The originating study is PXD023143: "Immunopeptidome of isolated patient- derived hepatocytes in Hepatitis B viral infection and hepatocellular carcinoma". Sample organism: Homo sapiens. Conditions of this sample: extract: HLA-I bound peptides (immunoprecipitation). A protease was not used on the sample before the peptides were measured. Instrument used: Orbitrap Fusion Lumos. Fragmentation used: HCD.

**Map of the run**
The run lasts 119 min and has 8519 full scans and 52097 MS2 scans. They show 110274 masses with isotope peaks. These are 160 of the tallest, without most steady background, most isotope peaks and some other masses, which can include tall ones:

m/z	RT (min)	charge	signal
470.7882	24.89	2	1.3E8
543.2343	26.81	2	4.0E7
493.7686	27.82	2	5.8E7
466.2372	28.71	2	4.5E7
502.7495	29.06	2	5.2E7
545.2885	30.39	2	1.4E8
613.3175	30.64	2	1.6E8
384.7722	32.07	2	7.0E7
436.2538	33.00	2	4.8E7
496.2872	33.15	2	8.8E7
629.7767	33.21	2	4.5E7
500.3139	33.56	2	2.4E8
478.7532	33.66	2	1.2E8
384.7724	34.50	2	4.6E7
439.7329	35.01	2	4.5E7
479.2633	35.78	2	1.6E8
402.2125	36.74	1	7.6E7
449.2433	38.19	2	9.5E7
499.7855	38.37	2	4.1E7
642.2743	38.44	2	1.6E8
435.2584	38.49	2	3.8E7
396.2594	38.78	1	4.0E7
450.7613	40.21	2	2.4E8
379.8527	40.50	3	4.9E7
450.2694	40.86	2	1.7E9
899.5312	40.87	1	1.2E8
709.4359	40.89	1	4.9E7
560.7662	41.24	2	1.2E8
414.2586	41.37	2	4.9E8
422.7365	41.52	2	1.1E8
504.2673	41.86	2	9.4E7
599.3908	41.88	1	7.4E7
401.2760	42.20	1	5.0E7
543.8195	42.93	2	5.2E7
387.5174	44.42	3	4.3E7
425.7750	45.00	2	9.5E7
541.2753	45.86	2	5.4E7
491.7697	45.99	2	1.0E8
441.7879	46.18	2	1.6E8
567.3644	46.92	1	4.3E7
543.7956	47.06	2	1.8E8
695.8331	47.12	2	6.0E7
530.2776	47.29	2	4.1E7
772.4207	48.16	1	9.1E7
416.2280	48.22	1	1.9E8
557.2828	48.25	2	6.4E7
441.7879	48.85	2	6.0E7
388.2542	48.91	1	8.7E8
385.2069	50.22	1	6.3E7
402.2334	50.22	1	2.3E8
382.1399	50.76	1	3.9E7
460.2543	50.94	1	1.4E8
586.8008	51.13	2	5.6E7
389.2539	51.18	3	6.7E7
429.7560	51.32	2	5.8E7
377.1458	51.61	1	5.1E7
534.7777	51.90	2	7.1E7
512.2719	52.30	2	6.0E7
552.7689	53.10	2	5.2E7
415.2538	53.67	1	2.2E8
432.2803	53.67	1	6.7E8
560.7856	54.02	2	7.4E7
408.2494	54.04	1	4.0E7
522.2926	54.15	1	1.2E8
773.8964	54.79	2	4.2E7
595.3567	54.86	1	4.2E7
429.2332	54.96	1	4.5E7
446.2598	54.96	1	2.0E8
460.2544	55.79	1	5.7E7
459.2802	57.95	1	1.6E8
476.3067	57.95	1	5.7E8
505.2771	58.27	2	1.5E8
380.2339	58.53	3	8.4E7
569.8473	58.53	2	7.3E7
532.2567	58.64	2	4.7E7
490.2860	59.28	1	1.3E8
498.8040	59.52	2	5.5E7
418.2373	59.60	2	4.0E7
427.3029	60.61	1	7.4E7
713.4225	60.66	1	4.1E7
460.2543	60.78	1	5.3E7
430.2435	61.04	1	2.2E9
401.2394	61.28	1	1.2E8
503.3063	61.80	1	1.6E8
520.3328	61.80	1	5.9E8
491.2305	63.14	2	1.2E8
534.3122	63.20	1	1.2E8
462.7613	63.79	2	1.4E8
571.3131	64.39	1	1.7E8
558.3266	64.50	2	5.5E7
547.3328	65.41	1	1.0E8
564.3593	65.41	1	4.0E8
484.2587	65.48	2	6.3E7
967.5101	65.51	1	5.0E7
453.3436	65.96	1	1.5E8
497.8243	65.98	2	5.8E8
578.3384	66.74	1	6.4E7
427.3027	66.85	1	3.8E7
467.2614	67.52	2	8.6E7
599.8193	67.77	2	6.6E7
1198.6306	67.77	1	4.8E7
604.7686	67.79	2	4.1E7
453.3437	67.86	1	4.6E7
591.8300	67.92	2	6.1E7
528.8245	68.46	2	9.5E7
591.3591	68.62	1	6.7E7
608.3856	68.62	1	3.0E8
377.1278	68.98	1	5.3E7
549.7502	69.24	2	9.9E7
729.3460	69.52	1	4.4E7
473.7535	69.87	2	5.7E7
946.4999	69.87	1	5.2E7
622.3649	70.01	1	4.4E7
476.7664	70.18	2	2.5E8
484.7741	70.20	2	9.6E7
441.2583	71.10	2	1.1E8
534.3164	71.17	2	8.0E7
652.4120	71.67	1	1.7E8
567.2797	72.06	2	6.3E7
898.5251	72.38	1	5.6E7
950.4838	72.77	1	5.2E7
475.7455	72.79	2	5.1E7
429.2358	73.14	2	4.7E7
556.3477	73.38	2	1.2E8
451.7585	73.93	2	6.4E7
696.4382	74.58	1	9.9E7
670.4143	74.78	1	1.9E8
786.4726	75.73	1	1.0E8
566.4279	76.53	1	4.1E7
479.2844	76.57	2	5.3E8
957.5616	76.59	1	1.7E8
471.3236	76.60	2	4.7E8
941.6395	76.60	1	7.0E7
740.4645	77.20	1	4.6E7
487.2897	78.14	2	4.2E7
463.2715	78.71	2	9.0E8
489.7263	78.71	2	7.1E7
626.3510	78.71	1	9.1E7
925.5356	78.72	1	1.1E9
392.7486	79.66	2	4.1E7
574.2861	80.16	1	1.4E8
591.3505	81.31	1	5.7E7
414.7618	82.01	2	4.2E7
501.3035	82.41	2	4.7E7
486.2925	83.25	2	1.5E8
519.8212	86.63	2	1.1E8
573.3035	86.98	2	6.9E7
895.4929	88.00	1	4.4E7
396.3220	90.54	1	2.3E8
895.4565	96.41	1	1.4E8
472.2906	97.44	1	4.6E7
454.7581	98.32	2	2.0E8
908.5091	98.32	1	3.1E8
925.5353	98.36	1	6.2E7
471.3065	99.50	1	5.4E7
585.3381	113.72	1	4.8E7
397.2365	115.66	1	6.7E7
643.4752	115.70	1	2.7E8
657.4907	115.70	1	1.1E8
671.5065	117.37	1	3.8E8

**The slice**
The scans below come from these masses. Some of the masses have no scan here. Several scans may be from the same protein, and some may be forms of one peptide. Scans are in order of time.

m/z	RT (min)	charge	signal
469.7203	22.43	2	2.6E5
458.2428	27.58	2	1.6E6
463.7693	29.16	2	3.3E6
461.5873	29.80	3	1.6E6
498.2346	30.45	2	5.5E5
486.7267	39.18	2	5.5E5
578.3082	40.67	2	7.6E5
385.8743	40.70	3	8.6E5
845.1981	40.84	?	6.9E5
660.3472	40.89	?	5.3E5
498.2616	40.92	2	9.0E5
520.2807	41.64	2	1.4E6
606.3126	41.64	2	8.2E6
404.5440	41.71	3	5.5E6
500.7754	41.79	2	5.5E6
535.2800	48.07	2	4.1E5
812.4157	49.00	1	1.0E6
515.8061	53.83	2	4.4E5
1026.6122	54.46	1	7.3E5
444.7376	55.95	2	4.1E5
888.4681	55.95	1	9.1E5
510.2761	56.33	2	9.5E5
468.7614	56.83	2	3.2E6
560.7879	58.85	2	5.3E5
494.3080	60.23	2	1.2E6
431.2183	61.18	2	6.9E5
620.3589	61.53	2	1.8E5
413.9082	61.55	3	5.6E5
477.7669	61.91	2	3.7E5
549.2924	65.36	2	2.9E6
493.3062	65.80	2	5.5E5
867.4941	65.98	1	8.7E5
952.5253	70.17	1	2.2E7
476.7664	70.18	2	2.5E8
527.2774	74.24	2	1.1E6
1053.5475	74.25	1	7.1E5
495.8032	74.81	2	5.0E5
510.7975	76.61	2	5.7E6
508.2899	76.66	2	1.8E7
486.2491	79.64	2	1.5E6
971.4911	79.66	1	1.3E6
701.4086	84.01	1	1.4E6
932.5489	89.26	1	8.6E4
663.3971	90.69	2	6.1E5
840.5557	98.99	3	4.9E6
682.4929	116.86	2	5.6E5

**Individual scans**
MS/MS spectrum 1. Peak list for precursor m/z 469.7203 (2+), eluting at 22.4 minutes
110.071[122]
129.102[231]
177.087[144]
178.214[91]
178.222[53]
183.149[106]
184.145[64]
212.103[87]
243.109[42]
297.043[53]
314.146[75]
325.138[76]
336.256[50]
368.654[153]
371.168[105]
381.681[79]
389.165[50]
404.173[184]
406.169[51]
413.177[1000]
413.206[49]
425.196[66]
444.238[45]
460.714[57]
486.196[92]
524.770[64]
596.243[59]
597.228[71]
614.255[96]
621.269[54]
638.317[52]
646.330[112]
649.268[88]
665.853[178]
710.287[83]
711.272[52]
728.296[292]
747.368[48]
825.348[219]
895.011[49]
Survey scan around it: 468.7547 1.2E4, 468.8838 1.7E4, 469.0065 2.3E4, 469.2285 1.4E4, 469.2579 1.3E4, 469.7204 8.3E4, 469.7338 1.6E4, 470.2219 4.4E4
Peak identities:
ion	m/z
immonium H	110.07
y2	177.09
a2	183.15
int(PN)	212.10
int(NQ)	243.11
y3	314.15
y4	371.17
b7 2+	381.68
y8-H2O 2+	404.17
y8 2+	413.18
b8 2+	425.20
parent-H2O 2+	460.71
y5	486.20
y6-H2O	596.24
y6-NH3	597.23
y6	614.26
int(PNQDGH)	649.27
y7-H2O	710.29
y7-NH3	711.27
y7	728.30
y8	825.35
Plausible peptides:
#1 LPNQDGHSA (almost certain, 99%)
Source protein: Tensin-1 (TNS1, Q9HBL0)

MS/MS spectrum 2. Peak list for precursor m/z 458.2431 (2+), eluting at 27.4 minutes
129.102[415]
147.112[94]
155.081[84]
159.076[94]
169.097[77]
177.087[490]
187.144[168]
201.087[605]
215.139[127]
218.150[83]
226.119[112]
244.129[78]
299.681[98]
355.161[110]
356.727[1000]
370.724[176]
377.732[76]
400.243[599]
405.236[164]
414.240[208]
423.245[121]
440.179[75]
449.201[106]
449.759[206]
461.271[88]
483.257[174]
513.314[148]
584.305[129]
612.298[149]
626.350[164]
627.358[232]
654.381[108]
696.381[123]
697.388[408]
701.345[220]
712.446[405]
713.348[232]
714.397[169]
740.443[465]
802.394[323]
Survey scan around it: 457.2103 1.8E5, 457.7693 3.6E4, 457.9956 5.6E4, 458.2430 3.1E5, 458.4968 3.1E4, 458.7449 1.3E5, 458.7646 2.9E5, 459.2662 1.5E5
Peak identities:
ion	m/z
a2	187.14
y2-H2O	201.09
b2	215.14
int(DPAA)	355.16
b6	626.35
b7	697.39
y7	701.35
y8	802.39
Plausible peptides:
#1 ITKDPAAEA (almost certain, 99%)
Source protein: Dolichyl-diphosphooligosaccharide--protein glycosyltransferase subunit 1 (RPN1, P04843)

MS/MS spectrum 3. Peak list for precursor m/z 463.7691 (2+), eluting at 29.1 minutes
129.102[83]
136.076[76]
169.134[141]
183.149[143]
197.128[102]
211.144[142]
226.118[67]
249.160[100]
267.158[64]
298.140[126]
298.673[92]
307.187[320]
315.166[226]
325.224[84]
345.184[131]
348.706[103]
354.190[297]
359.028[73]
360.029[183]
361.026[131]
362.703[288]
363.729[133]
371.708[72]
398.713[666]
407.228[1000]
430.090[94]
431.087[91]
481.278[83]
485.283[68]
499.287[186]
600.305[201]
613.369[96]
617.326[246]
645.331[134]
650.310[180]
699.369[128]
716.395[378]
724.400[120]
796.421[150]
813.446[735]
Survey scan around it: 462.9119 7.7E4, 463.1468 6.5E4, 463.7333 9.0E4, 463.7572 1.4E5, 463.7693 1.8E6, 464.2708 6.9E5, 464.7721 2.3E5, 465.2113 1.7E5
Peak identities:
ion	m/z
int(PV-CO)	169.13
a2	183.15
int(PV)	197.13
b2	211.14
int(PQ)	226.12
y3-NH3	298.14
y3	315.17
int(PVK)	325.22
y8-NH3 2+	398.71
y8 2+	407.23
int(PVKSS)	499.29
y6-NH3	600.31
y6	617.33
y7-NH3	699.37
y7	716.40
y8-NH3	796.42
y8	813.45
Plausible peptides:
#1 IPVKSSPQA (almost certain, 99%)
Source protein: Activity-dependent neuroprotector homeobox protein (ADNP, Q9H2P0)

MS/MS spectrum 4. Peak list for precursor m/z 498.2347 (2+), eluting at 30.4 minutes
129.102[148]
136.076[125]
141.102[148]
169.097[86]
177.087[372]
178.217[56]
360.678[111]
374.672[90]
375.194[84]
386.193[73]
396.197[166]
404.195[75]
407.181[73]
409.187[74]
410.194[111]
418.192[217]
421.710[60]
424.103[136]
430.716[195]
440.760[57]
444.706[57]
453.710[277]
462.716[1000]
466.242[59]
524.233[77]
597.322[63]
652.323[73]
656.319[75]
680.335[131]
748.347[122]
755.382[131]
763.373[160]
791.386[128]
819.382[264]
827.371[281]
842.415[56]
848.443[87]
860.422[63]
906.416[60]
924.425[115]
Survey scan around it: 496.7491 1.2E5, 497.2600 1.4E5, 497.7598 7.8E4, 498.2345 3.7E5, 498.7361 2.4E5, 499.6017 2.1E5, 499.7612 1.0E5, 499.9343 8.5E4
Peak identities:
ion	m/z
immonium Y	136.08
a2	141.10
b2	169.10
y2	177.09
b7 2+	410.19
y8-CH4SO 2+	430.72
b8-H2O 2+	444.71
b8 2+	453.71
y8 2+	462.72
y5	524.23
b6	656.32
y6	680.34
int(PM(ox)RPSY)	748.35
b7-CH4SO	755.38
y7-CH4SO	763.37
a7	791.39
b7	819.38
y7	827.37
b8-CH4SO	842.42
y8-CH4SO	860.42
b8	906.42
y8	924.43
Plausible peptides:
#1 APM(ox)RPSYSA (almost certain, 99%)
Source protein: Tensin-1 (TNS1, Q9HBL0)

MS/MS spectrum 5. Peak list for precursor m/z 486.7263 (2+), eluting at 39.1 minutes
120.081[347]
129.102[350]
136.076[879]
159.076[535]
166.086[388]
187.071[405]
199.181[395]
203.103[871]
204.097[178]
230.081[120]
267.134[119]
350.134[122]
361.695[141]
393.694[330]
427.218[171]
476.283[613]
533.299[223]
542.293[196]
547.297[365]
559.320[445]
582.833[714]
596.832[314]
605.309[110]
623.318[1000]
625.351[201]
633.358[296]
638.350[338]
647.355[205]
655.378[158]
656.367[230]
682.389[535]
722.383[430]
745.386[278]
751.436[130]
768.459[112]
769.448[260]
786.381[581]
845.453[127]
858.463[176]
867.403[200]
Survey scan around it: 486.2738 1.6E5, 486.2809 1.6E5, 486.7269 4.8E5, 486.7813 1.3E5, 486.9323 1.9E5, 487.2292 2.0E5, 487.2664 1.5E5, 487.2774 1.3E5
Peak identities:
ion	m/z
immonium Y	136.08
a2	159.08
b2	187.07
b3	350.13
y6-CH4SO 2+	361.70
y6 2+	393.69
y4	476.28
y5-CH4SO	559.32
y5-H2O	605.31
y5	623.32
y6-CH4SO	722.38
y6	786.38
Plausible peptides:
#1 DAYM(ox)TRSL (highly likely, 90%)
Source protein: WD repeat-containing protein 47 (WDR47, O94967)

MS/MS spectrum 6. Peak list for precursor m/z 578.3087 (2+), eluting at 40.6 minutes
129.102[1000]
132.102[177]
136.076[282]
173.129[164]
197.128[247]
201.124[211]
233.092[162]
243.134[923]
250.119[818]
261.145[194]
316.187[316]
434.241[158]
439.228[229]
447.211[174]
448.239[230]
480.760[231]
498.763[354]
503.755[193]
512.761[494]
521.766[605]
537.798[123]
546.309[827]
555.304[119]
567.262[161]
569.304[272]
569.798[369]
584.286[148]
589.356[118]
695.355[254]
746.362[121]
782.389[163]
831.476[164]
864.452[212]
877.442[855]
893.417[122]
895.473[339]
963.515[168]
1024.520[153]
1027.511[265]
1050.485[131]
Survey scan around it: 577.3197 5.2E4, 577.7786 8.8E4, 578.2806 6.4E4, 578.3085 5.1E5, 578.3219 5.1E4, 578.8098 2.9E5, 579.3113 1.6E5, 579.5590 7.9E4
Peak identities:
ion	m/z
y1	132.10
immonium Y	136.08
int(SL-CO)	173.13
int(SL)	201.12
y2-H2O	243.13
y2	261.15
b7 2+	448.24
b8-H2O 2+	503.76
b8 2+	512.76
parent-CH4SO 2+	546.31
b4	567.26
parent-H2O 2+	569.30
parent-NH3 2+	569.80
y5	589.36
b5	695.36
b6	782.39
b7-CH4SO	831.48
y7	864.45
b7	895.47
y8-CH4SO	963.52
b8	1024.52
y8	1027.51
Plausible peptides:
#1 KYM(ox)QKSLEL (almost certain, 99%)
Source protein: Tetratricopeptide repeat protein 14 (TTC14, Q96N46)

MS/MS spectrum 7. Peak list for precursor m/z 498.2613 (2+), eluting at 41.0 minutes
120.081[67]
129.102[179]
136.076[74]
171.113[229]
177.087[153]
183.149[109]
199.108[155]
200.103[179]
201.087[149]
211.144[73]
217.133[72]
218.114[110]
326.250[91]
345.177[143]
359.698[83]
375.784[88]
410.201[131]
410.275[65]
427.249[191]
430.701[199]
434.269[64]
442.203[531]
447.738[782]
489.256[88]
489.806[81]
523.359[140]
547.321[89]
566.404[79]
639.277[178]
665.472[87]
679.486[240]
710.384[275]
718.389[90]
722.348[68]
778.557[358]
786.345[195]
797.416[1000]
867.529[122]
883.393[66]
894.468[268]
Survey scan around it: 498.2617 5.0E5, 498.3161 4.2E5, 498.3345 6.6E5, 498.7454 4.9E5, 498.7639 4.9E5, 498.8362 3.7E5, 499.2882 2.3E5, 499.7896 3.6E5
Peak identities:
ion	m/z
immonium Y	136.08
a2	171.11
y2	177.09
b2	199.11
b6 2+	359.70
y8 2+	447.74
parent-H2O 2+	489.26
y5	547.32
y6	710.38
b6	718.39
y7	797.42
y8	894.47
Plausible peptides:
#1 TPSYRITSA (almost certain, 99%)
Source protein: High affinity immunoglobulin gamma Fc receptor I (FCGR1A, P12314) (or a close relative)

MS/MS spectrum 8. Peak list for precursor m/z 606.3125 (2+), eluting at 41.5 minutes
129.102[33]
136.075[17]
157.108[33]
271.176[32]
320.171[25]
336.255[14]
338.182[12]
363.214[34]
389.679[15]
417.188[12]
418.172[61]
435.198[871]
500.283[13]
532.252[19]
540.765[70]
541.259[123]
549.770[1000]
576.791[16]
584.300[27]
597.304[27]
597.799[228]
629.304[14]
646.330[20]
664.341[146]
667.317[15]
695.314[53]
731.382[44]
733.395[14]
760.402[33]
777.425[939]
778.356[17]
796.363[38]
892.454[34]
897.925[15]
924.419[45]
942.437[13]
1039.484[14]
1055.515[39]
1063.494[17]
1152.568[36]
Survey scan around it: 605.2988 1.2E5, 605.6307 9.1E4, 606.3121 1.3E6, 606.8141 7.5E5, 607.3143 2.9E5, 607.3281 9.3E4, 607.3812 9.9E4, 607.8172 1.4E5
Peak identities:
ion	m/z
immonium Y	136.08
y2-NH3	271.18
b2	320.17
b6-H2O 2+	389.68
b3-H2O	417.19
b3-NH3	418.17
b3	435.20
y4-NH3	500.28
b4	532.25
b8 2+	540.77
parent-H2O 2+	597.30
parent-NH3 2+	597.80
int(PYTQR)	646.33
a5	667.32
b5	695.31
y6-NH3	760.40
y6	777.43
b6-H2O	778.36
b6	796.36
y7	892.45
b7	924.42
y8	1055.52
b8-NH3	1063.49
Plausible peptides:
#1 RYDPYTQRI (almost certain, 99%)
Source protein: Phenylalanine-4-hydroxylase (PAH, P00439)

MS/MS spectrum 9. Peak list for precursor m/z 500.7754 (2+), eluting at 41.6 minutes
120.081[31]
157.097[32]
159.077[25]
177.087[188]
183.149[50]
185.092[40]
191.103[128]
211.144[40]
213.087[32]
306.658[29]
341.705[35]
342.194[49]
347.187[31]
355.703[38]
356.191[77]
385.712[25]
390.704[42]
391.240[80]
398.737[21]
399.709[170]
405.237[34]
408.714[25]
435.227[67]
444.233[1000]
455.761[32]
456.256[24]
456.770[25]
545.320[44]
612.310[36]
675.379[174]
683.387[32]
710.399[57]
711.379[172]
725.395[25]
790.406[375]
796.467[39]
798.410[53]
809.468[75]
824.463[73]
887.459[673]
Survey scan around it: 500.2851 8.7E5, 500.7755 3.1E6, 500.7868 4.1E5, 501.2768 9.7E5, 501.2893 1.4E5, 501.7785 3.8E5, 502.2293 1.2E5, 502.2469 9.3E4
Peak identities:
ion	m/z
y2-H2O	159.08
y2	177.09
a2	183.15
int(PD-CO)	185.09
b2	211.14
int(PD)	213.09
y9-H2O 2+	435.23
y9 2+	444.23
b9 2+	456.26
int(PDGRVS)	612.31
y7	675.38
b7	725.40
y8	790.41
a8	796.47
b8	824.46
y9	887.46
Plausible peptides:
#1 IPDGRVSVSA (almost certain, 99%)
Source protein: Thioredoxin-interacting protein (TXNIP, Q9H3M7)

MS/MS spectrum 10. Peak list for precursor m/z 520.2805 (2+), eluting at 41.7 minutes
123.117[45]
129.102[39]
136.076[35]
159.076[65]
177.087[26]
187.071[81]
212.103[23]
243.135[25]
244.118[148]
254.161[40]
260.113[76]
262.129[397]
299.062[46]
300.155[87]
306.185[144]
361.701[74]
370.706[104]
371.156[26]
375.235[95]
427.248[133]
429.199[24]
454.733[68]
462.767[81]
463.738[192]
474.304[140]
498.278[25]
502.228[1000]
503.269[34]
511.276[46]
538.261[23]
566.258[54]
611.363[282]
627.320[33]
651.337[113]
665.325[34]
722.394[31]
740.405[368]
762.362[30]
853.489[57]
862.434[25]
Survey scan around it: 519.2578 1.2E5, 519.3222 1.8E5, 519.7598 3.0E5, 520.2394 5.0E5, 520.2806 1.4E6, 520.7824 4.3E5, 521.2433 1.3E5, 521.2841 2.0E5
Peak identities:
ion	m/z
a2	159.08
b2	187.07
int(IE)	243.14
b3	300.16
y5 2+	306.19
y6-H2O 2+	361.70
y6 2+	370.71
y3	375.24
y7 2+	427.25
b4	429.20
b8 2+	454.73
y8 2+	462.77
y4	474.30
parent-H2O 2+	511.28
a5	538.26
b5	566.26
y5	611.36
b6	665.33
y6-H2O	722.39
y6	740.41
y7	853.49
Plausible peptides:
#1 DAIEHVSRI (almost certain, 99%)
Source protein: Dynein axonemal heavy chain 6 (DNAH6, Q9C0G6)

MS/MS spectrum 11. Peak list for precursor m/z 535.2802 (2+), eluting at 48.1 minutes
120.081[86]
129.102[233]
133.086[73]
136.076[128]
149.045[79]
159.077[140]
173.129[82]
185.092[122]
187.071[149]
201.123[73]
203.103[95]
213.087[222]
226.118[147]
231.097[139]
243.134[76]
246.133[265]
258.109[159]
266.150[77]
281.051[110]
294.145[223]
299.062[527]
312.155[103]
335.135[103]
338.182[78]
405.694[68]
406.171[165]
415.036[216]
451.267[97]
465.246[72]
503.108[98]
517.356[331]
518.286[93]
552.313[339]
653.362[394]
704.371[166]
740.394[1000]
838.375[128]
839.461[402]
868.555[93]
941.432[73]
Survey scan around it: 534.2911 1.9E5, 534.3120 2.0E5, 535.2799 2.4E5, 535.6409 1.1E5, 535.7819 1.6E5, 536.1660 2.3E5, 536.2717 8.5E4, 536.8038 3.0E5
Peak identities:
ion	m/z
immonium Y	136.08
int(TV-CO)	173.13
int(TV)	201.12
a2	203.10
b2-H2O	213.09
b2	231.10
b3-H2O	312.16
y2	338.18
y3	451.27
y4	552.31
y5	653.36
y6	740.39
y7	839.46
Plausible peptides:
#1 ETVSTTLRY (almost certain, 99%)
Source protein: Cytochrome P450 2A13 (CYP2A13, Q16696) (or a close relative)

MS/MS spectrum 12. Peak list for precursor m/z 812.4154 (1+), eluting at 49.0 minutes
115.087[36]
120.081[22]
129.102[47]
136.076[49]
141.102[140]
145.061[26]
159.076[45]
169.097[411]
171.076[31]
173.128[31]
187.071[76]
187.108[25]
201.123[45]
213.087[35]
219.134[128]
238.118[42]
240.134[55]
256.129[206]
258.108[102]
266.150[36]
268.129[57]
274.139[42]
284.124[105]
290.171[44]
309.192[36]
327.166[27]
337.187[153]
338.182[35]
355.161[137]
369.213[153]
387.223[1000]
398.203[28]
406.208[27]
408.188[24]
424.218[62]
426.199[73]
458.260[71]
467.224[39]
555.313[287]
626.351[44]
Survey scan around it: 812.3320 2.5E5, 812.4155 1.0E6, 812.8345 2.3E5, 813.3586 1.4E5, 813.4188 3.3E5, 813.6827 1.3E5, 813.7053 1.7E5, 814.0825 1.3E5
Peak identities:
ion	m/z
int(AP-CO)	141.10
a2	159.08
int(AP)	169.10
b2	187.07
y2-H2O	201.12
y2	219.13
int(PAS-H2O)	238.12
int(AAP)	240.13
int(PAS)	256.13
b3	258.11
int(PAP)	266.15
y3	290.17
a4	327.17
int(APAP)	337.19
b4	355.16
y4-H2O	369.21
y4	387.22
a5	398.20
b5-H2O	408.19
int(PAPAS)	424.22
b5	426.20
y5	458.26
y6	555.31
y7	626.35
Plausible peptides:
#1 DAAPAPASI (almost certain, 99%)
Source protein: tRNA endonuclease ANKZF1 (ANKZF1, Q9H8Y5)

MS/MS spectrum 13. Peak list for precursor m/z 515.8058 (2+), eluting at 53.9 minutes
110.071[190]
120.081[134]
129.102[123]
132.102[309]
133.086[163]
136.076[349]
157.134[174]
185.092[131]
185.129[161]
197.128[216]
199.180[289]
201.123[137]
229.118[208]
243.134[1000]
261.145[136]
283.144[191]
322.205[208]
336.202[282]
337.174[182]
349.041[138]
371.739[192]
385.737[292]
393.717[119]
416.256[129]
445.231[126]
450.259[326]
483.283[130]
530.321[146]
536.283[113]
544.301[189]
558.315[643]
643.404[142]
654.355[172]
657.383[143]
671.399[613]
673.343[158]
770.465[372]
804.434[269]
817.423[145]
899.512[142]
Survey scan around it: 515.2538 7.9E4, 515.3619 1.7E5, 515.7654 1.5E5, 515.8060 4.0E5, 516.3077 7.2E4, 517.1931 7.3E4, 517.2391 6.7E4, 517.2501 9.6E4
Peak identities:
ion	m/z
immonium H	110.07
y1	132.10
a2	199.18
int(VE-CO)	201.12
int(VE)	229.12
y2-H2O	243.13
y2	261.15
b6 2+	336.20
b7 2+	385.74
y7-H2O 2+	393.72
int(LHGH)	445.23
b8 2+	450.26
a5	530.32
b5	558.32
a6	643.40
b6	671.40
b7	770.47
y7	804.43
b8	899.51
Plausible peptides:
#1 LLHGHIVEL (almost certain, 99%)
Source protein: Glycerol-3-phosphate acyltransferase 1, mitochondrial (GPAM, Q9HCL2)

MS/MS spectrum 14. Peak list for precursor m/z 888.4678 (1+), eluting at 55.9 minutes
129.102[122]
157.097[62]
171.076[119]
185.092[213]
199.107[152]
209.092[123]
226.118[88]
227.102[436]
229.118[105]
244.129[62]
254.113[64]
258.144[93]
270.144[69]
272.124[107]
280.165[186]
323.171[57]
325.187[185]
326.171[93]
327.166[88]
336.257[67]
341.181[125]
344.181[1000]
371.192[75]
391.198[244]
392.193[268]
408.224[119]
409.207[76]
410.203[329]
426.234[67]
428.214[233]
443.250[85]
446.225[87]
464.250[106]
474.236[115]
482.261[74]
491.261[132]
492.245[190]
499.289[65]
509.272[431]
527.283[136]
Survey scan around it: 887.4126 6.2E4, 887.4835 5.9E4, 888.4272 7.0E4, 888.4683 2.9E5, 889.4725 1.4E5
Peak identities:
ion	m/z
a2	129.10
b2	157.10
y2-H2O	229.12
b3	258.14
y3-H2O	326.17
b4-H2O	341.18
y3	344.18
b5-H2O	428.21
y4	443.25
b5	446.23
b6-H2O	527.28
Plausible peptides:
#1 GVTTSVPEV (almost certain, 98%)
Source protein: Ras and Rab interactor 3 (RIN3, Q8TB24)

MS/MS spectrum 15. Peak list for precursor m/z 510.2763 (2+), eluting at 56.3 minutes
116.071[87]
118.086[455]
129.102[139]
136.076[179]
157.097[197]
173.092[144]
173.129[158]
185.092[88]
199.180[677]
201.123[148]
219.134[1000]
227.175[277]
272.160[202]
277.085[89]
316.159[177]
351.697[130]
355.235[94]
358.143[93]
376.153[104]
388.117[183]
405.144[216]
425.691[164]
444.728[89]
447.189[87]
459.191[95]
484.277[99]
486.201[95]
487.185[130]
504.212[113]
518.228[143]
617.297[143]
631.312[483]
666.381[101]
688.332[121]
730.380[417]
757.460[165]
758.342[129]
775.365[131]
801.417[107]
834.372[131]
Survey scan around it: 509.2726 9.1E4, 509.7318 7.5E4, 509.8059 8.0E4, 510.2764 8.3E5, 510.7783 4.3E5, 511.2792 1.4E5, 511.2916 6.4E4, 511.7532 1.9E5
Peak identities:
ion	m/z
y1	118.09
int(AT)	173.09
a2	199.18
y2-H2O	201.12
y2	219.13
b2	227.18
y3-H2O	272.16
int(EM(ox))	277.09
b3	355.24
int(EM(ox)V-H2O)	358.14
int(EM(ox)V)	376.15
int(QEM(ox))	405.14
int(EM(ox)VA)	447.19
b4	484.28
int(QEM(ox)V)	504.21
int(LQEM(ox))	518.23
b5	631.31
b6-CH4SO	666.38
b6	730.38
y7-H2O	775.37
b7	801.42
Plausible peptides:
#1 ILQEM(ox)VATV (almost certain, 99%)
Source protein: Glycerol-3-phosphate acyltransferase 1, mitochondrial (GPAM, Q9HCL2)

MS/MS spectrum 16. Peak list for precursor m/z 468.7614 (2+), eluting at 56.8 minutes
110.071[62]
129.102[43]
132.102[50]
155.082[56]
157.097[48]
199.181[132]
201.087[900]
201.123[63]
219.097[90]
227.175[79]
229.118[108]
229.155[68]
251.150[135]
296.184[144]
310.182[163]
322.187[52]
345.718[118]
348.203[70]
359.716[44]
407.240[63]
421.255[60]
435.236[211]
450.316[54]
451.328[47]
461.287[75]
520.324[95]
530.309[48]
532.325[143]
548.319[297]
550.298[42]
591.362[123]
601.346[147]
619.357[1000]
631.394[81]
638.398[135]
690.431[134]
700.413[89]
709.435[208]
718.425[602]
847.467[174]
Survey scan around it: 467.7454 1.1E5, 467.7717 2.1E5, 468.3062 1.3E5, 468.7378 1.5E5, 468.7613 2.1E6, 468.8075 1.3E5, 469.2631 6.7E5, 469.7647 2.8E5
Peak identities:
ion	m/z
immonium H	110.07
a2	157.10
y2-H2O	201.09
int(VE-CO)	201.12
y2	219.10
int(VE)	229.12
int(LH)	251.15
b6 2+	310.18
int(HLA)	322.19
int(PLH)	348.20
b7 2+	359.72
a4	407.24
int(HLAV)	421.26
b4	435.24
int(PLHL)	461.29
a5	520.32
b5-H2O	530.31
int(PLHLA)	532.33
b5	548.32
a6	591.36
b6-H2O	601.35
b6	619.36
int(PLHLAV)	631.39
a7	690.43
b7-H2O	700.41
b7	718.43
b8	847.47
Plausible peptides:
#1 SPLHLAVEA (almost certain, 99%)
Source protein: NF-kappa-B inhibitor beta (NFKBIB, Q15653)

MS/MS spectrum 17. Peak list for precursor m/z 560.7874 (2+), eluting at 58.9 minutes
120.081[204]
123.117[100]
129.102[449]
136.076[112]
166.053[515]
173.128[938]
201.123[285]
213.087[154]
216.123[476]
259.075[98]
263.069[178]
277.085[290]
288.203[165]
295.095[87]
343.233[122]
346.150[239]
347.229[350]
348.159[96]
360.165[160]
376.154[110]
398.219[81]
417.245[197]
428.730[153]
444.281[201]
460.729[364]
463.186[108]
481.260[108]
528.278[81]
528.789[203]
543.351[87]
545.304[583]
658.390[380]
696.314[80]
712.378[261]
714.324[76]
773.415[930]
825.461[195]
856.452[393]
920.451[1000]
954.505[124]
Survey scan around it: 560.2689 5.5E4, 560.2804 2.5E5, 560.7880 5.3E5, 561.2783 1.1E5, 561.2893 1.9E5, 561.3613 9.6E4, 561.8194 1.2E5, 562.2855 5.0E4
Peak identities:
ion	m/z
a2	173.13
b2	201.12
int(M(ox)D)	263.07
y2	288.20
b3	348.16
int(LM(ox)D)	376.15
y3	417.25
y7-CH4SO 2+	428.73
y7 2+	460.73
b4	463.19
y4-NH3	528.28
parent-CH4SO 2+	528.79
y4	545.30
y5	658.39
y6	773.42
y7-CH4SO	856.45
y7	920.45
Plausible peptides:
#1 SLM(ox)DLQERL (almost certain, 99%)
Source protein: Stromal interaction molecule 2 (STIM2, Q9P246)

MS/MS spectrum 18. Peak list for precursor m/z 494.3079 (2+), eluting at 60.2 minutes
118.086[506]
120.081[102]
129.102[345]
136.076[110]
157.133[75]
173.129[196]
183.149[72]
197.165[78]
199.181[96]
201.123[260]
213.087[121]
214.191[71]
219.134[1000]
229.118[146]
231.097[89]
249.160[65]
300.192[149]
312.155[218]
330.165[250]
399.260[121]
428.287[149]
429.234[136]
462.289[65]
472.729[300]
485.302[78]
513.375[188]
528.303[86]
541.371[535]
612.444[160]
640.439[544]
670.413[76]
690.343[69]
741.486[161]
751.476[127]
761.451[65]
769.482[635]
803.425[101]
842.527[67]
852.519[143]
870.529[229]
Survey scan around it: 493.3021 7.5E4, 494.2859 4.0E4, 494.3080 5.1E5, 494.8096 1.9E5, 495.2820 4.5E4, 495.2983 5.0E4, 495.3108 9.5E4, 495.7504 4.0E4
Peak identities:
ion	m/z
y1	118.09
y2-H2O	201.12
int(ET-H2O)	213.09
a2	214.19
y2	219.13
int(VE)	229.12
int(ET)	231.10
int(ISV)	300.19
y3-H2O	330.17
int(SVIV)	399.26
b4	428.29
y4-H2O	429.23
parent-H2O 2+	485.30
a5	513.38
b5	541.37
a6	612.44
b6	640.44
a7	741.49
b7-H2O	751.48
b7	769.48
b8-H2O	852.52
b8	870.53
Plausible peptides:
#1 KISVIVETV (almost certain, 99%)
Source protein: Dolichyl-diphosphooligosaccharide--protein glycosyltransferase subunit 1 (RPN1, P04843)

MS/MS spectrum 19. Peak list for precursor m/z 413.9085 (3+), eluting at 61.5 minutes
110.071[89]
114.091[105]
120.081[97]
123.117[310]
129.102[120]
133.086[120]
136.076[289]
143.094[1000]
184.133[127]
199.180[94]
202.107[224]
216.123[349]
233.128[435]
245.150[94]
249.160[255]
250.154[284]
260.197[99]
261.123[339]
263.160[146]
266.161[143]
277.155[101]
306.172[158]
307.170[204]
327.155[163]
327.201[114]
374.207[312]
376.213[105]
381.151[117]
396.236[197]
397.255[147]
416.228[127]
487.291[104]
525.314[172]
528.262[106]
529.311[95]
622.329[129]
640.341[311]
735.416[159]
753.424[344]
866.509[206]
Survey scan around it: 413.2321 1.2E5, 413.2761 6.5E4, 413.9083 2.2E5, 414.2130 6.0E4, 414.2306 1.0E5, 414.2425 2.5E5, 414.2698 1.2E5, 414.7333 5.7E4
Peak identities:
ion	m/z
immonium H	110.07
y1-H2O	114.09
immonium Y	136.08
y2	260.20
y5 2+	263.16
b3	374.21
y10 3+	376.21
int(DGAH)	381.15
y3	397.26
b4	487.29
y5	525.31
y6-H2O	622.33
y6	640.34
y7-H2O	735.42
y7	753.42
y8	866.51
Plausible peptides:
#1 LPYLIDGAHKI (almost certain, 99%)
Source protein: Glutathione S-transferase Mu 5 (GSTM5, P46439) (or a close relative)

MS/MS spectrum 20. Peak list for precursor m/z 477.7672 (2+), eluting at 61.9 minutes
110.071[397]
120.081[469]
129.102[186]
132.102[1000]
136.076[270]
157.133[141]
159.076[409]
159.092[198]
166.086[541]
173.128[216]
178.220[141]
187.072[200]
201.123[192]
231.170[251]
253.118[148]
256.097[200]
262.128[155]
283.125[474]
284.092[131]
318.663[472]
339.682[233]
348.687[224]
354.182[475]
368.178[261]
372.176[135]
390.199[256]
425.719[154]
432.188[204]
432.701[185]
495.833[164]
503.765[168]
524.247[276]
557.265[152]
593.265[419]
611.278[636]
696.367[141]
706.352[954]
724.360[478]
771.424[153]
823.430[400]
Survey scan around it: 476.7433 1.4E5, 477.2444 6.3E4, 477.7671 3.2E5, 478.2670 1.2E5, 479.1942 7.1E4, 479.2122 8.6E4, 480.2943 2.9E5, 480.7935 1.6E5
Peak identities:
ion	m/z
immonium H	110.07
y1	132.10
a2	159.08
int(TV-CO)	173.13
b2	187.07
int(TV)	201.12
y2	231.17
b5	524.25
b6-H2O	593.27
b6	611.28
a7	696.37
b7-H2O	706.35
b7	724.36
b8	823.43
Plausible peptides:
#1 DATVHSIVI (highly likely, 90%)
Source protein: Cell surface hyaluronidase CEMIP2 (CEMIP2, Q9UHN6)

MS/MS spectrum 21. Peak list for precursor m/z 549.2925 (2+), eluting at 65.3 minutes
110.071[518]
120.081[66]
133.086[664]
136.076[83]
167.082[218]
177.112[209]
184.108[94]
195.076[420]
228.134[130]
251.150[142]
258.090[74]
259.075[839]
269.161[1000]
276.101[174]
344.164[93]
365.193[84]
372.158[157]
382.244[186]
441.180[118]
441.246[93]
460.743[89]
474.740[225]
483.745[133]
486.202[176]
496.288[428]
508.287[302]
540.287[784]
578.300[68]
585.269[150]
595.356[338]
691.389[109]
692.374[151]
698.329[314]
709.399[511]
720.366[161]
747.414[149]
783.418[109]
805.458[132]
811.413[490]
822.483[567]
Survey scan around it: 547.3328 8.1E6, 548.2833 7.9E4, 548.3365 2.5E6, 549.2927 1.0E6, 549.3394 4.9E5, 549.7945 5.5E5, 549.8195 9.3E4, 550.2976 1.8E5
Peak identities:
ion	m/z
immonium H	110.07
int(LN)	228.13
y2-H2O	251.15
b2-H2O	258.09
b2-NH3	259.08
y2	269.16
b2	276.10
int(NIH)	365.19
b3-NH3	372.16
y3	382.24
int(LNVN)	441.25
b8-H2O 2+	474.74
b8 2+	483.75
b4-NH3	486.20
y4	496.29
parent-H2O 2+	540.29
b5-NH3	585.27
y5	595.36
y6-NH3	692.37
b6-H2O	698.33
y6	709.40
y7-NH3	805.46
b7-H2O	811.41
y7	822.48
Plausible peptides:
#1 QM(ox)LNVNIHL (almost certain, 99%)
Source protein: OTU domain-containing protein 1 (OTUD1, Q5VV17)

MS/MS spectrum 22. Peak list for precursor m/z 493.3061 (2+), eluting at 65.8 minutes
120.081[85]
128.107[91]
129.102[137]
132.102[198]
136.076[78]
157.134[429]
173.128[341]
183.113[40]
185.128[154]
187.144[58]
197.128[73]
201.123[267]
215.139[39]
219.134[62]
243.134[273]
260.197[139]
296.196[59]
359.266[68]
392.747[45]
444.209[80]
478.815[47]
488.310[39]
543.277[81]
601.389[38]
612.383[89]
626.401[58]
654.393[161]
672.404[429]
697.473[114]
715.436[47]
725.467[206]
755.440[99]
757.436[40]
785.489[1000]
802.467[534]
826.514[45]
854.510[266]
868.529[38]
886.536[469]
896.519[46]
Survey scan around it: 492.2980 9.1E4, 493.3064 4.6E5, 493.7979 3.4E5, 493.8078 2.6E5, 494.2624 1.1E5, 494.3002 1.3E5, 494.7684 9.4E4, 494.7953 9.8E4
Peak identities:
ion	m/z
y1	132.10
a2	173.13
b2-H2O	183.11
int(TI-CO)	187.14
int(TI-H2O)	197.13
b2	201.12
int(TI)	215.14
y2-H2O	243.13
b3-H2O	296.20
b6	612.38
y6-H2O	654.39
y6	672.40
a7	697.47
b7	725.47
y7	785.49
a8	826.51
b8	854.51
y8-H2O	868.53
y8	886.54
Plausible peptides:
#1 VTIARAIEL (almost certain, 99%)
Source protein: BRO1 domain-containing protein BROX (BROX, Q5VW32)
Probably mixed in: ALSNLEVKL (2+, m/z 493.80): b2 185.13, y2 260.20, y3 359.27, y4 488.31, y5 601.39, y6 715.44, y7 802.47

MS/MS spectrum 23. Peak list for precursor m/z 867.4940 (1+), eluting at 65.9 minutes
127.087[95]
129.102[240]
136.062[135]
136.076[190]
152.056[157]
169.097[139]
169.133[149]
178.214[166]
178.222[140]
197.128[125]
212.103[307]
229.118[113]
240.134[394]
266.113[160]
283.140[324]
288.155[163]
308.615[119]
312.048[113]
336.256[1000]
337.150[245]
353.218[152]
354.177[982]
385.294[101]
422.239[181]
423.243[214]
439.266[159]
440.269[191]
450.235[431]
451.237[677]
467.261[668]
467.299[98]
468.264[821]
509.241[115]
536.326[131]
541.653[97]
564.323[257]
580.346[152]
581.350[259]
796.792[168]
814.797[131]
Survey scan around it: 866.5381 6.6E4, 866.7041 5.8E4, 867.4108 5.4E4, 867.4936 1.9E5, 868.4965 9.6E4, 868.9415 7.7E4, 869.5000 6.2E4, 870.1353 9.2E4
Peak identities:
ion	m/z
b2	212.10
int(PAA)	240.13
b3	283.14
y3	288.16
b4-NH3	337.15
int(PAAL)	353.22
b4	354.18
a5	439.27
b5-NH3	450.24
b5	467.26
b6	580.35
Plausible peptides:
#1 NPAALLPTA (highly likely, 90%)
Source protein: WASH complex subunit 2A (WASHC2A, Q641Q2) (or a close relative)

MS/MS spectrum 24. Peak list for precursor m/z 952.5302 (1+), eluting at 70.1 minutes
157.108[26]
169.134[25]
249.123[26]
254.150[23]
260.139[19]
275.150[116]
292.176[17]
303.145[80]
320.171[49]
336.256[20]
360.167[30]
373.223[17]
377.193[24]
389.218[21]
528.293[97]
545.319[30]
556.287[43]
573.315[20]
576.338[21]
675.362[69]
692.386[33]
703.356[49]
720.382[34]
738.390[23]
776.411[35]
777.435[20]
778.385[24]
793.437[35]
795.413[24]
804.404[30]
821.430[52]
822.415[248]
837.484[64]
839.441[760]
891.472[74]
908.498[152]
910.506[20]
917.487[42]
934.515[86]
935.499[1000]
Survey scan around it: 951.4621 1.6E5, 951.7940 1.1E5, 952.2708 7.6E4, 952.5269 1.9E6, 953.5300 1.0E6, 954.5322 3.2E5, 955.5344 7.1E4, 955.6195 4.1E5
Peak identities:
ion	m/z
int(GPV)	254.15
a2	292.18
b2	320.17
b3	377.19
a5	545.32
b5-NH3	556.29
b5	573.32
y5	576.34
a6	692.39
b6-NH3	703.36
b6	720.38
a7	793.44
b7-NH3	804.40
b7	821.43
parent-H2O	934.52
parent-NH3	935.50
Plausible peptides:
#1 RYGPVFTI (almost certain, 99%)
Source protein: Cytochrome P450 2A13 (CYP2A13, Q16696) (or a close relative)

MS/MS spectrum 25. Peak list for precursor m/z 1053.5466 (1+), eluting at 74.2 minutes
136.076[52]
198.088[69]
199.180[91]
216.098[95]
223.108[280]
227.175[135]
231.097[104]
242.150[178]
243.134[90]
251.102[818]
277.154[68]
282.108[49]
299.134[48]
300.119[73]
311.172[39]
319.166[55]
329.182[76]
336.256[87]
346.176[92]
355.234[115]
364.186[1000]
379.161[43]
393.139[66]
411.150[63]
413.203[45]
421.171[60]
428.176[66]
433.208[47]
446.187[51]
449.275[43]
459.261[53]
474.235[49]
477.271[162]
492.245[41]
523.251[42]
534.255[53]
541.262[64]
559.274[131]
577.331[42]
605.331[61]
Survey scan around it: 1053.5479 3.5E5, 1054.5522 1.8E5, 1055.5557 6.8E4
Peak identities:
ion	m/z
immonium Y	136.08
int(QS-H2O)	198.09
int(LL-CO)	199.18
int(QS)	216.10
a2	223.11
int(LL)	227.18
int(TE)	231.10
int(LQ)	242.15
y2-H2O	243.13
b2	251.10
int(YL)	277.15
int(LQS-H2O)	311.17
int(LQS)	329.18
int(LLQ)	355.23
b3	364.19
int(QSTE)	446.19
a4	449.28
b4-H2O	459.26
b4	477.27
y5-H2O	559.27
a5	577.33
b5	605.33
Plausible peptides:
#1 SYLLQSTEL (highly likely, 95%)
Source protein: Ras and Rab interactor 3 (RIN3, Q8TB24)

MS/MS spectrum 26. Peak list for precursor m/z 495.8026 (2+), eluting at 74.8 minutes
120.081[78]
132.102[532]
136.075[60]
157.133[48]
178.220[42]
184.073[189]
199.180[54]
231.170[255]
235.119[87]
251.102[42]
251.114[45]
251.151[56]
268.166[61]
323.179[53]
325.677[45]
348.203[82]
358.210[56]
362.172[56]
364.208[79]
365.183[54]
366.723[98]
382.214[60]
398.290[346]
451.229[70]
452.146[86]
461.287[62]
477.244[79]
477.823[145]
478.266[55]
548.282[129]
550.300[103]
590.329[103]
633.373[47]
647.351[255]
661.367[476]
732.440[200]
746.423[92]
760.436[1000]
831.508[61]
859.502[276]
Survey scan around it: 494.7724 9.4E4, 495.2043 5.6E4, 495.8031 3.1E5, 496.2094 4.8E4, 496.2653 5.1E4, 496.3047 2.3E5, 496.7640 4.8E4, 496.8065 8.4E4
Peak identities:
ion	m/z
y1	132.10
y2	231.17
int(PH)	235.12
int(HL)	251.15
b3	348.20
int(HLEA)	451.23
b4	461.29
int(PHLE)	477.24
int(PHLEA)	548.28
b5	590.33
a6	633.37
int(PHLEAV)	647.35
b6	661.37
a7	732.44
b7	760.44
a8	831.51
b8	859.50
Plausible peptides:
#1 LPHLEAVVI (almost certain, 99%)
Source protein: Aprataxin (APTX, Q7Z2E3)

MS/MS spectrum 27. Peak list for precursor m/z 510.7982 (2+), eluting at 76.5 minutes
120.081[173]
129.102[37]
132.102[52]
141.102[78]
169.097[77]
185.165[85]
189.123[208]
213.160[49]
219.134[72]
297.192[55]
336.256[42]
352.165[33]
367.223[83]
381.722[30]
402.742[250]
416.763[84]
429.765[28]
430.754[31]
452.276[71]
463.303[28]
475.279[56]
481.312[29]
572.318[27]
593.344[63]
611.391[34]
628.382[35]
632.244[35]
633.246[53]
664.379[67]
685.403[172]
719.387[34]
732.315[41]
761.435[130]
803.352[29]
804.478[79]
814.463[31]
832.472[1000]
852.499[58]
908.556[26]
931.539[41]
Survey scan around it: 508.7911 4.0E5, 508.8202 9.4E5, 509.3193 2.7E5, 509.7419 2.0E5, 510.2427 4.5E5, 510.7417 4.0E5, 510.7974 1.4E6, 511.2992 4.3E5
Peak identities:
ion	m/z
immonium F	120.08
a2	141.10
b2	169.10
y2	189.12
int(PAK)	297.19
int(FGF)	352.17
b5-H2O	463.30
y9 2+	475.28
b5	481.31
b6	628.38
b7	685.40
a8	804.48
b8-H2O	814.46
b8	832.47
y8	852.50
b9	931.54
Plausible peptides:
#1 APAKLFGFVA (almost certain, 99%)
Source protein: Tensin-1 (TNS1, Q9HBL0)

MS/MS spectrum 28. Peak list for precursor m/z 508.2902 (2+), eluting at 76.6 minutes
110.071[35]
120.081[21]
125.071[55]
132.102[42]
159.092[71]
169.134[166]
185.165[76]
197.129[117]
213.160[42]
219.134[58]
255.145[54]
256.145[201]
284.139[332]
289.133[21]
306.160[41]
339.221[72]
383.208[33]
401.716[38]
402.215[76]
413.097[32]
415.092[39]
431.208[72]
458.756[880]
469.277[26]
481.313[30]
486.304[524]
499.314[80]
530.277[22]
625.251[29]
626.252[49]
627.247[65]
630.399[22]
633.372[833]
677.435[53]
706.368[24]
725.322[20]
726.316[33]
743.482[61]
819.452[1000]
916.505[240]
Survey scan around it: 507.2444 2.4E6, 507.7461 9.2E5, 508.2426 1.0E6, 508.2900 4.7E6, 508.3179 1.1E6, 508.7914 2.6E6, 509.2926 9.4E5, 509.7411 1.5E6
Peak identities:
ion	m/z
immonium F	120.08
y1	132.10
immonium W	159.09
a2	169.13
b2	197.13
int(PW-CO)	256.15
int(PW)	284.14
b3	383.21
y6-NH3 2+	401.72
int(PWF)	431.21
y7 2+	458.76
y4-NH3	469.28
y4	486.30
b4	530.28
y5	633.37
y6	819.45
y7	916.51
Plausible peptides:
#1 VPWFPRTI (almost certain, 99%)
Source protein: Phenylalanine-4-hydroxylase (PAH, P00439)

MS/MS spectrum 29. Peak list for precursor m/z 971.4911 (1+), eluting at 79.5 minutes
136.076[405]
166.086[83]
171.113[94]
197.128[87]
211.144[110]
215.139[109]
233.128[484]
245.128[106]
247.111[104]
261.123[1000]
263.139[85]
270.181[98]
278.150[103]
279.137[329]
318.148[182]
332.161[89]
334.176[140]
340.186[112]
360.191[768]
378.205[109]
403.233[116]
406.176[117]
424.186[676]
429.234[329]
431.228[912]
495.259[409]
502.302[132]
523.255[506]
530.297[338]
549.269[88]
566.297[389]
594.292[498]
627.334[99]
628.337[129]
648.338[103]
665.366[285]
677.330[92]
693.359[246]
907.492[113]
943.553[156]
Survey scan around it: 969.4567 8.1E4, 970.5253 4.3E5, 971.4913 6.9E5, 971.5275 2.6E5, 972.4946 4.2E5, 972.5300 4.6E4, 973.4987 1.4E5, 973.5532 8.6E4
Peak identities:
ion	m/z
immonium Y	136.08
int(VA)	171.11
y2-CH4SO	215.14
a2	233.13
int(VM(ox))	247.11
b2	261.12
int(YV)	263.14
int(VAV)	270.18
y2	279.14
int(AVM(ox))	318.15
int(YVA)	334.18
int(PYV)	360.19
y3	378.21
b3	424.19
y4-H2O	431.23
a4	495.26
b4	523.26
int(PYVAV)	530.30
a5	566.30
b5	594.29
a6	665.37
int(PYVAVM(ox))	677.33
b6	693.36
parent-CH4SO	907.49
Plausible peptides:
#1 YPYVAVM(ox)L (almost certain, 99%)
Source protein: COMM domain-containing protein 6 (COMMD6, Q7Z4G1)

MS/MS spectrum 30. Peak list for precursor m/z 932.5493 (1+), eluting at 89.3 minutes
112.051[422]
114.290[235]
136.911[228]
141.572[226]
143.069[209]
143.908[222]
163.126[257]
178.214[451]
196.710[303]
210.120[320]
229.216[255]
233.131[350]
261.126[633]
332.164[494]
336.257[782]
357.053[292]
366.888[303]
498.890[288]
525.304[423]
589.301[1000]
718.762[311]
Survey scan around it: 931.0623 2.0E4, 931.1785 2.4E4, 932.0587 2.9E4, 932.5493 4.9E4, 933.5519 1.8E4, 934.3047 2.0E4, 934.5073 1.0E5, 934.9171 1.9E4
Peak identities:
ion	m/z
a2	233.13
b2	261.13
b3	332.16
b6-CH4SO	525.30
b6	589.30
Plausible peptides:
#1 M(ox)LASGLLLV (more likely than not, 65%)
Source protein: Cytochrome P450 2A13 (CYP2A13, Q16696) (or a close relative), if the peptide is right

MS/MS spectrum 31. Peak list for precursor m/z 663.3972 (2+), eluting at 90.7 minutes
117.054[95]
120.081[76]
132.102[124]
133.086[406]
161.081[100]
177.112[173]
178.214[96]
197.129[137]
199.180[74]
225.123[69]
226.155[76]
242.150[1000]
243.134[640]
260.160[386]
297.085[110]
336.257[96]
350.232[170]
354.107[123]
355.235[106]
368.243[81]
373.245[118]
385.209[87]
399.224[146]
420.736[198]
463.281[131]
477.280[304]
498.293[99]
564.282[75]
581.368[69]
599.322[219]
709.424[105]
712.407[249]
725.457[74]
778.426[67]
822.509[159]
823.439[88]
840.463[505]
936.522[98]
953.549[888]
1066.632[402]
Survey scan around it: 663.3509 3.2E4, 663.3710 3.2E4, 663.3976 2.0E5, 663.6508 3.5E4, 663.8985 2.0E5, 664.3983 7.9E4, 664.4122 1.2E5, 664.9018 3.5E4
Peak identities:
ion	m/z
y1	132.10
int(PK)	226.16
y2-H2O	242.15
y2-NH3	243.13
y2	260.16
y3-H2O	355.24
y3	373.25
b7 2+	420.74
b8 2+	477.28
int(PKEIL)	581.37
b5	599.32
int(PKEILQ)	709.42
b6	712.41
b7-NH3	823.44
b7	840.46
b8-NH3	936.52
b8	953.55
b9	1066.63
Plausible peptides:
#1 MPKEILQIIQL (almost certain, 98%)
Source protein: Xyloside xylosyltransferase 1 (XXYLT1, Q8NBI6)

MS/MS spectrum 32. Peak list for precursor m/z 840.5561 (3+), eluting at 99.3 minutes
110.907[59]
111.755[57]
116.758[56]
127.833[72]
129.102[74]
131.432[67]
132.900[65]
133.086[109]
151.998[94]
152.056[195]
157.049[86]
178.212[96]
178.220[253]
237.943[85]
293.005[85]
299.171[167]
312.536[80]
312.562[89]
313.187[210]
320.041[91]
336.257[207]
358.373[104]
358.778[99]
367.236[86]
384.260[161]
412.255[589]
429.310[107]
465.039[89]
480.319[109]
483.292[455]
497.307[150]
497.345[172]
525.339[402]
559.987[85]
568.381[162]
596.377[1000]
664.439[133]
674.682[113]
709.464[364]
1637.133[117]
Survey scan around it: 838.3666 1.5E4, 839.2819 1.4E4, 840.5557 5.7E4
Peak identities: nothing assigned
Plausible peptides: not identified

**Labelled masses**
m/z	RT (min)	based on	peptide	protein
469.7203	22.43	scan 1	LPNQDGHSA	TNS1
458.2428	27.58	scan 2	ITKDPAAEA	RPN1
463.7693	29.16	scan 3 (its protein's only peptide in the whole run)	IPVKSSPQA	ADNP (rests on one peptide)
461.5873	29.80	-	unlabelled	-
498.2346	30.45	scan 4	APM(ox)RPSYSA	TNS1
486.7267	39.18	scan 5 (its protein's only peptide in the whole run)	DAYM(ox)TRSL	WDR47 (rests on one peptide)
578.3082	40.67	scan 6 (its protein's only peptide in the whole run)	KYM(ox)QKSLEL	TTC14 (rests on one peptide)
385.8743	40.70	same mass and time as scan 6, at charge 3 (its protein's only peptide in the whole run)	KYM(ox)QKSLEL	TTC14 (rests on one peptide)
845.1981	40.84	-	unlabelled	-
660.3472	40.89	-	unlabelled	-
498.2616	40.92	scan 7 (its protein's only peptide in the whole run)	TPSYRITSA	FCGR1A (or a close relative) (rests on one peptide)
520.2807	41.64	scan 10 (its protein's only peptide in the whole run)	DAIEHVSRI	DNAH6 (rests on one peptide)
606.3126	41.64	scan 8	RYDPYTQRI	PAH
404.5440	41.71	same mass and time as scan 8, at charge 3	RYDPYTQRI	PAH
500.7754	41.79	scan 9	IPDGRVSVSA	TXNIP
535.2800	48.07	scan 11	ETVSTTLRY	CYP2A13 (or a close relative)
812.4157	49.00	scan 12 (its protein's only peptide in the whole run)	DAAPAPASI	ANKZF1 (rests on one peptide)
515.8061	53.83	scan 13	LLHGHIVEL	GPAM
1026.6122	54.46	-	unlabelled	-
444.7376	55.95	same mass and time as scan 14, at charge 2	GVTTSVPEV	RIN3
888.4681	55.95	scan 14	GVTTSVPEV	RIN3
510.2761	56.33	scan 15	ILQEM(ox)VATV	GPAM
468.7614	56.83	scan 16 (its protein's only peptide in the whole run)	SPLHLAVEA	NFKBIB (rests on one peptide)
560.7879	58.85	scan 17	SLM(ox)DLQERL	STIM2
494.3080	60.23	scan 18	KISVIVETV	RPN1
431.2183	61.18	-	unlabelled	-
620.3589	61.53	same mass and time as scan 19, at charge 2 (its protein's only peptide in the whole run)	LPYLIDGAHKI	GSTM5 (or a close relative) (rests on one peptide)
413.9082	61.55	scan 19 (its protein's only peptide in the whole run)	LPYLIDGAHKI	GSTM5 (or a close relative) (rests on one peptide)
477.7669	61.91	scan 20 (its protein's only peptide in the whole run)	DATVHSIVI	CEMIP2 (rests on one peptide)
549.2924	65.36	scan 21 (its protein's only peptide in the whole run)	QM(ox)LNVNIHL	OTUD1 (rests on one peptide)
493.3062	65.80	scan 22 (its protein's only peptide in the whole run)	VTIARAIEL	BROX (rests on one peptide)
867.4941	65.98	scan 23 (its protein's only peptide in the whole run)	NPAALLPTA	WASHC2A (or a close relative) (rests on one peptide)
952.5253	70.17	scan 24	RYGPVFTI	CYP2A13 (or a close relative)
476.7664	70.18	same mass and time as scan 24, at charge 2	RYGPVFTI	CYP2A13 (or a close relative)
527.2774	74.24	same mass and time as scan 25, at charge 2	SYLLQSTEL	RIN3
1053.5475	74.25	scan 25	SYLLQSTEL	RIN3
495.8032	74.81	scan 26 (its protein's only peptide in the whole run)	LPHLEAVVI	APTX (rests on one peptide)
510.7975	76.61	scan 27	APAKLFGFVA	TNS1
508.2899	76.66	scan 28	VPWFPRTI	PAH
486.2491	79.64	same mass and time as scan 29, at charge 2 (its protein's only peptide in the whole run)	YPYVAVM(ox)L	COMMD6 (rests on one peptide)
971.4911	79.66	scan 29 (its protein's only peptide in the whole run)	YPYVAVM(ox)L	COMMD6 (rests on one peptide)
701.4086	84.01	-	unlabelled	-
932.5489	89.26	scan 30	M(ox)LASGLLLV (uncertain)	CYP2A13 (or a close relative), if the peptide is right
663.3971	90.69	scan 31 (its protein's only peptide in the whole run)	MPKEILQIIQL	XXYLT1 (rests on one peptide)
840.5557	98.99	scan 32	unlabelled	-
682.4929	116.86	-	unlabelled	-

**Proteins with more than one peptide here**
- Scans 1, 4 and 27: 3 peptides of Tensin-1 (TNS1, Q9HBL0). These scans cover residues 630-638, 701-709 and 1789-1798 of its 1839 residues.
- Scans 2 and 18: 2 peptides of Dolichyl-diphosphooligosaccharide--protein glycosyltransferase subunit 1 (RPN1, P04843). These scans cover residues 126-134 and 463-471 of its 607 residues.
- Scans 8 and 28: 2 peptides of Phenylalanine-4-hydroxylase (PAH, P00439). These scans cover residues 118-125 and 413-421 of its 452 residues.
- Scans 11 and 24: 2 peptides of Cytochrome P450 2A13 (CYP2A13, Q16696). These scans cover residues 64-71 and 304-312 of its 494 residues. Each could also come from a close relative. Scan 30 may belong here too.
- Scans 13 and 15: 2 peptides of Glycerol-3-phosphate acyltransferase 1, mitochondrial (GPAM, Q9HCL2). These scans cover residues 173-181 and 295-303 of its 828 residues.
- Scans 14 and 25: 2 peptides of Ras and Rab interactor 3 (RIN3, Q8TB24). These scans cover residues 653-661 and 728-736 of its 985 residues.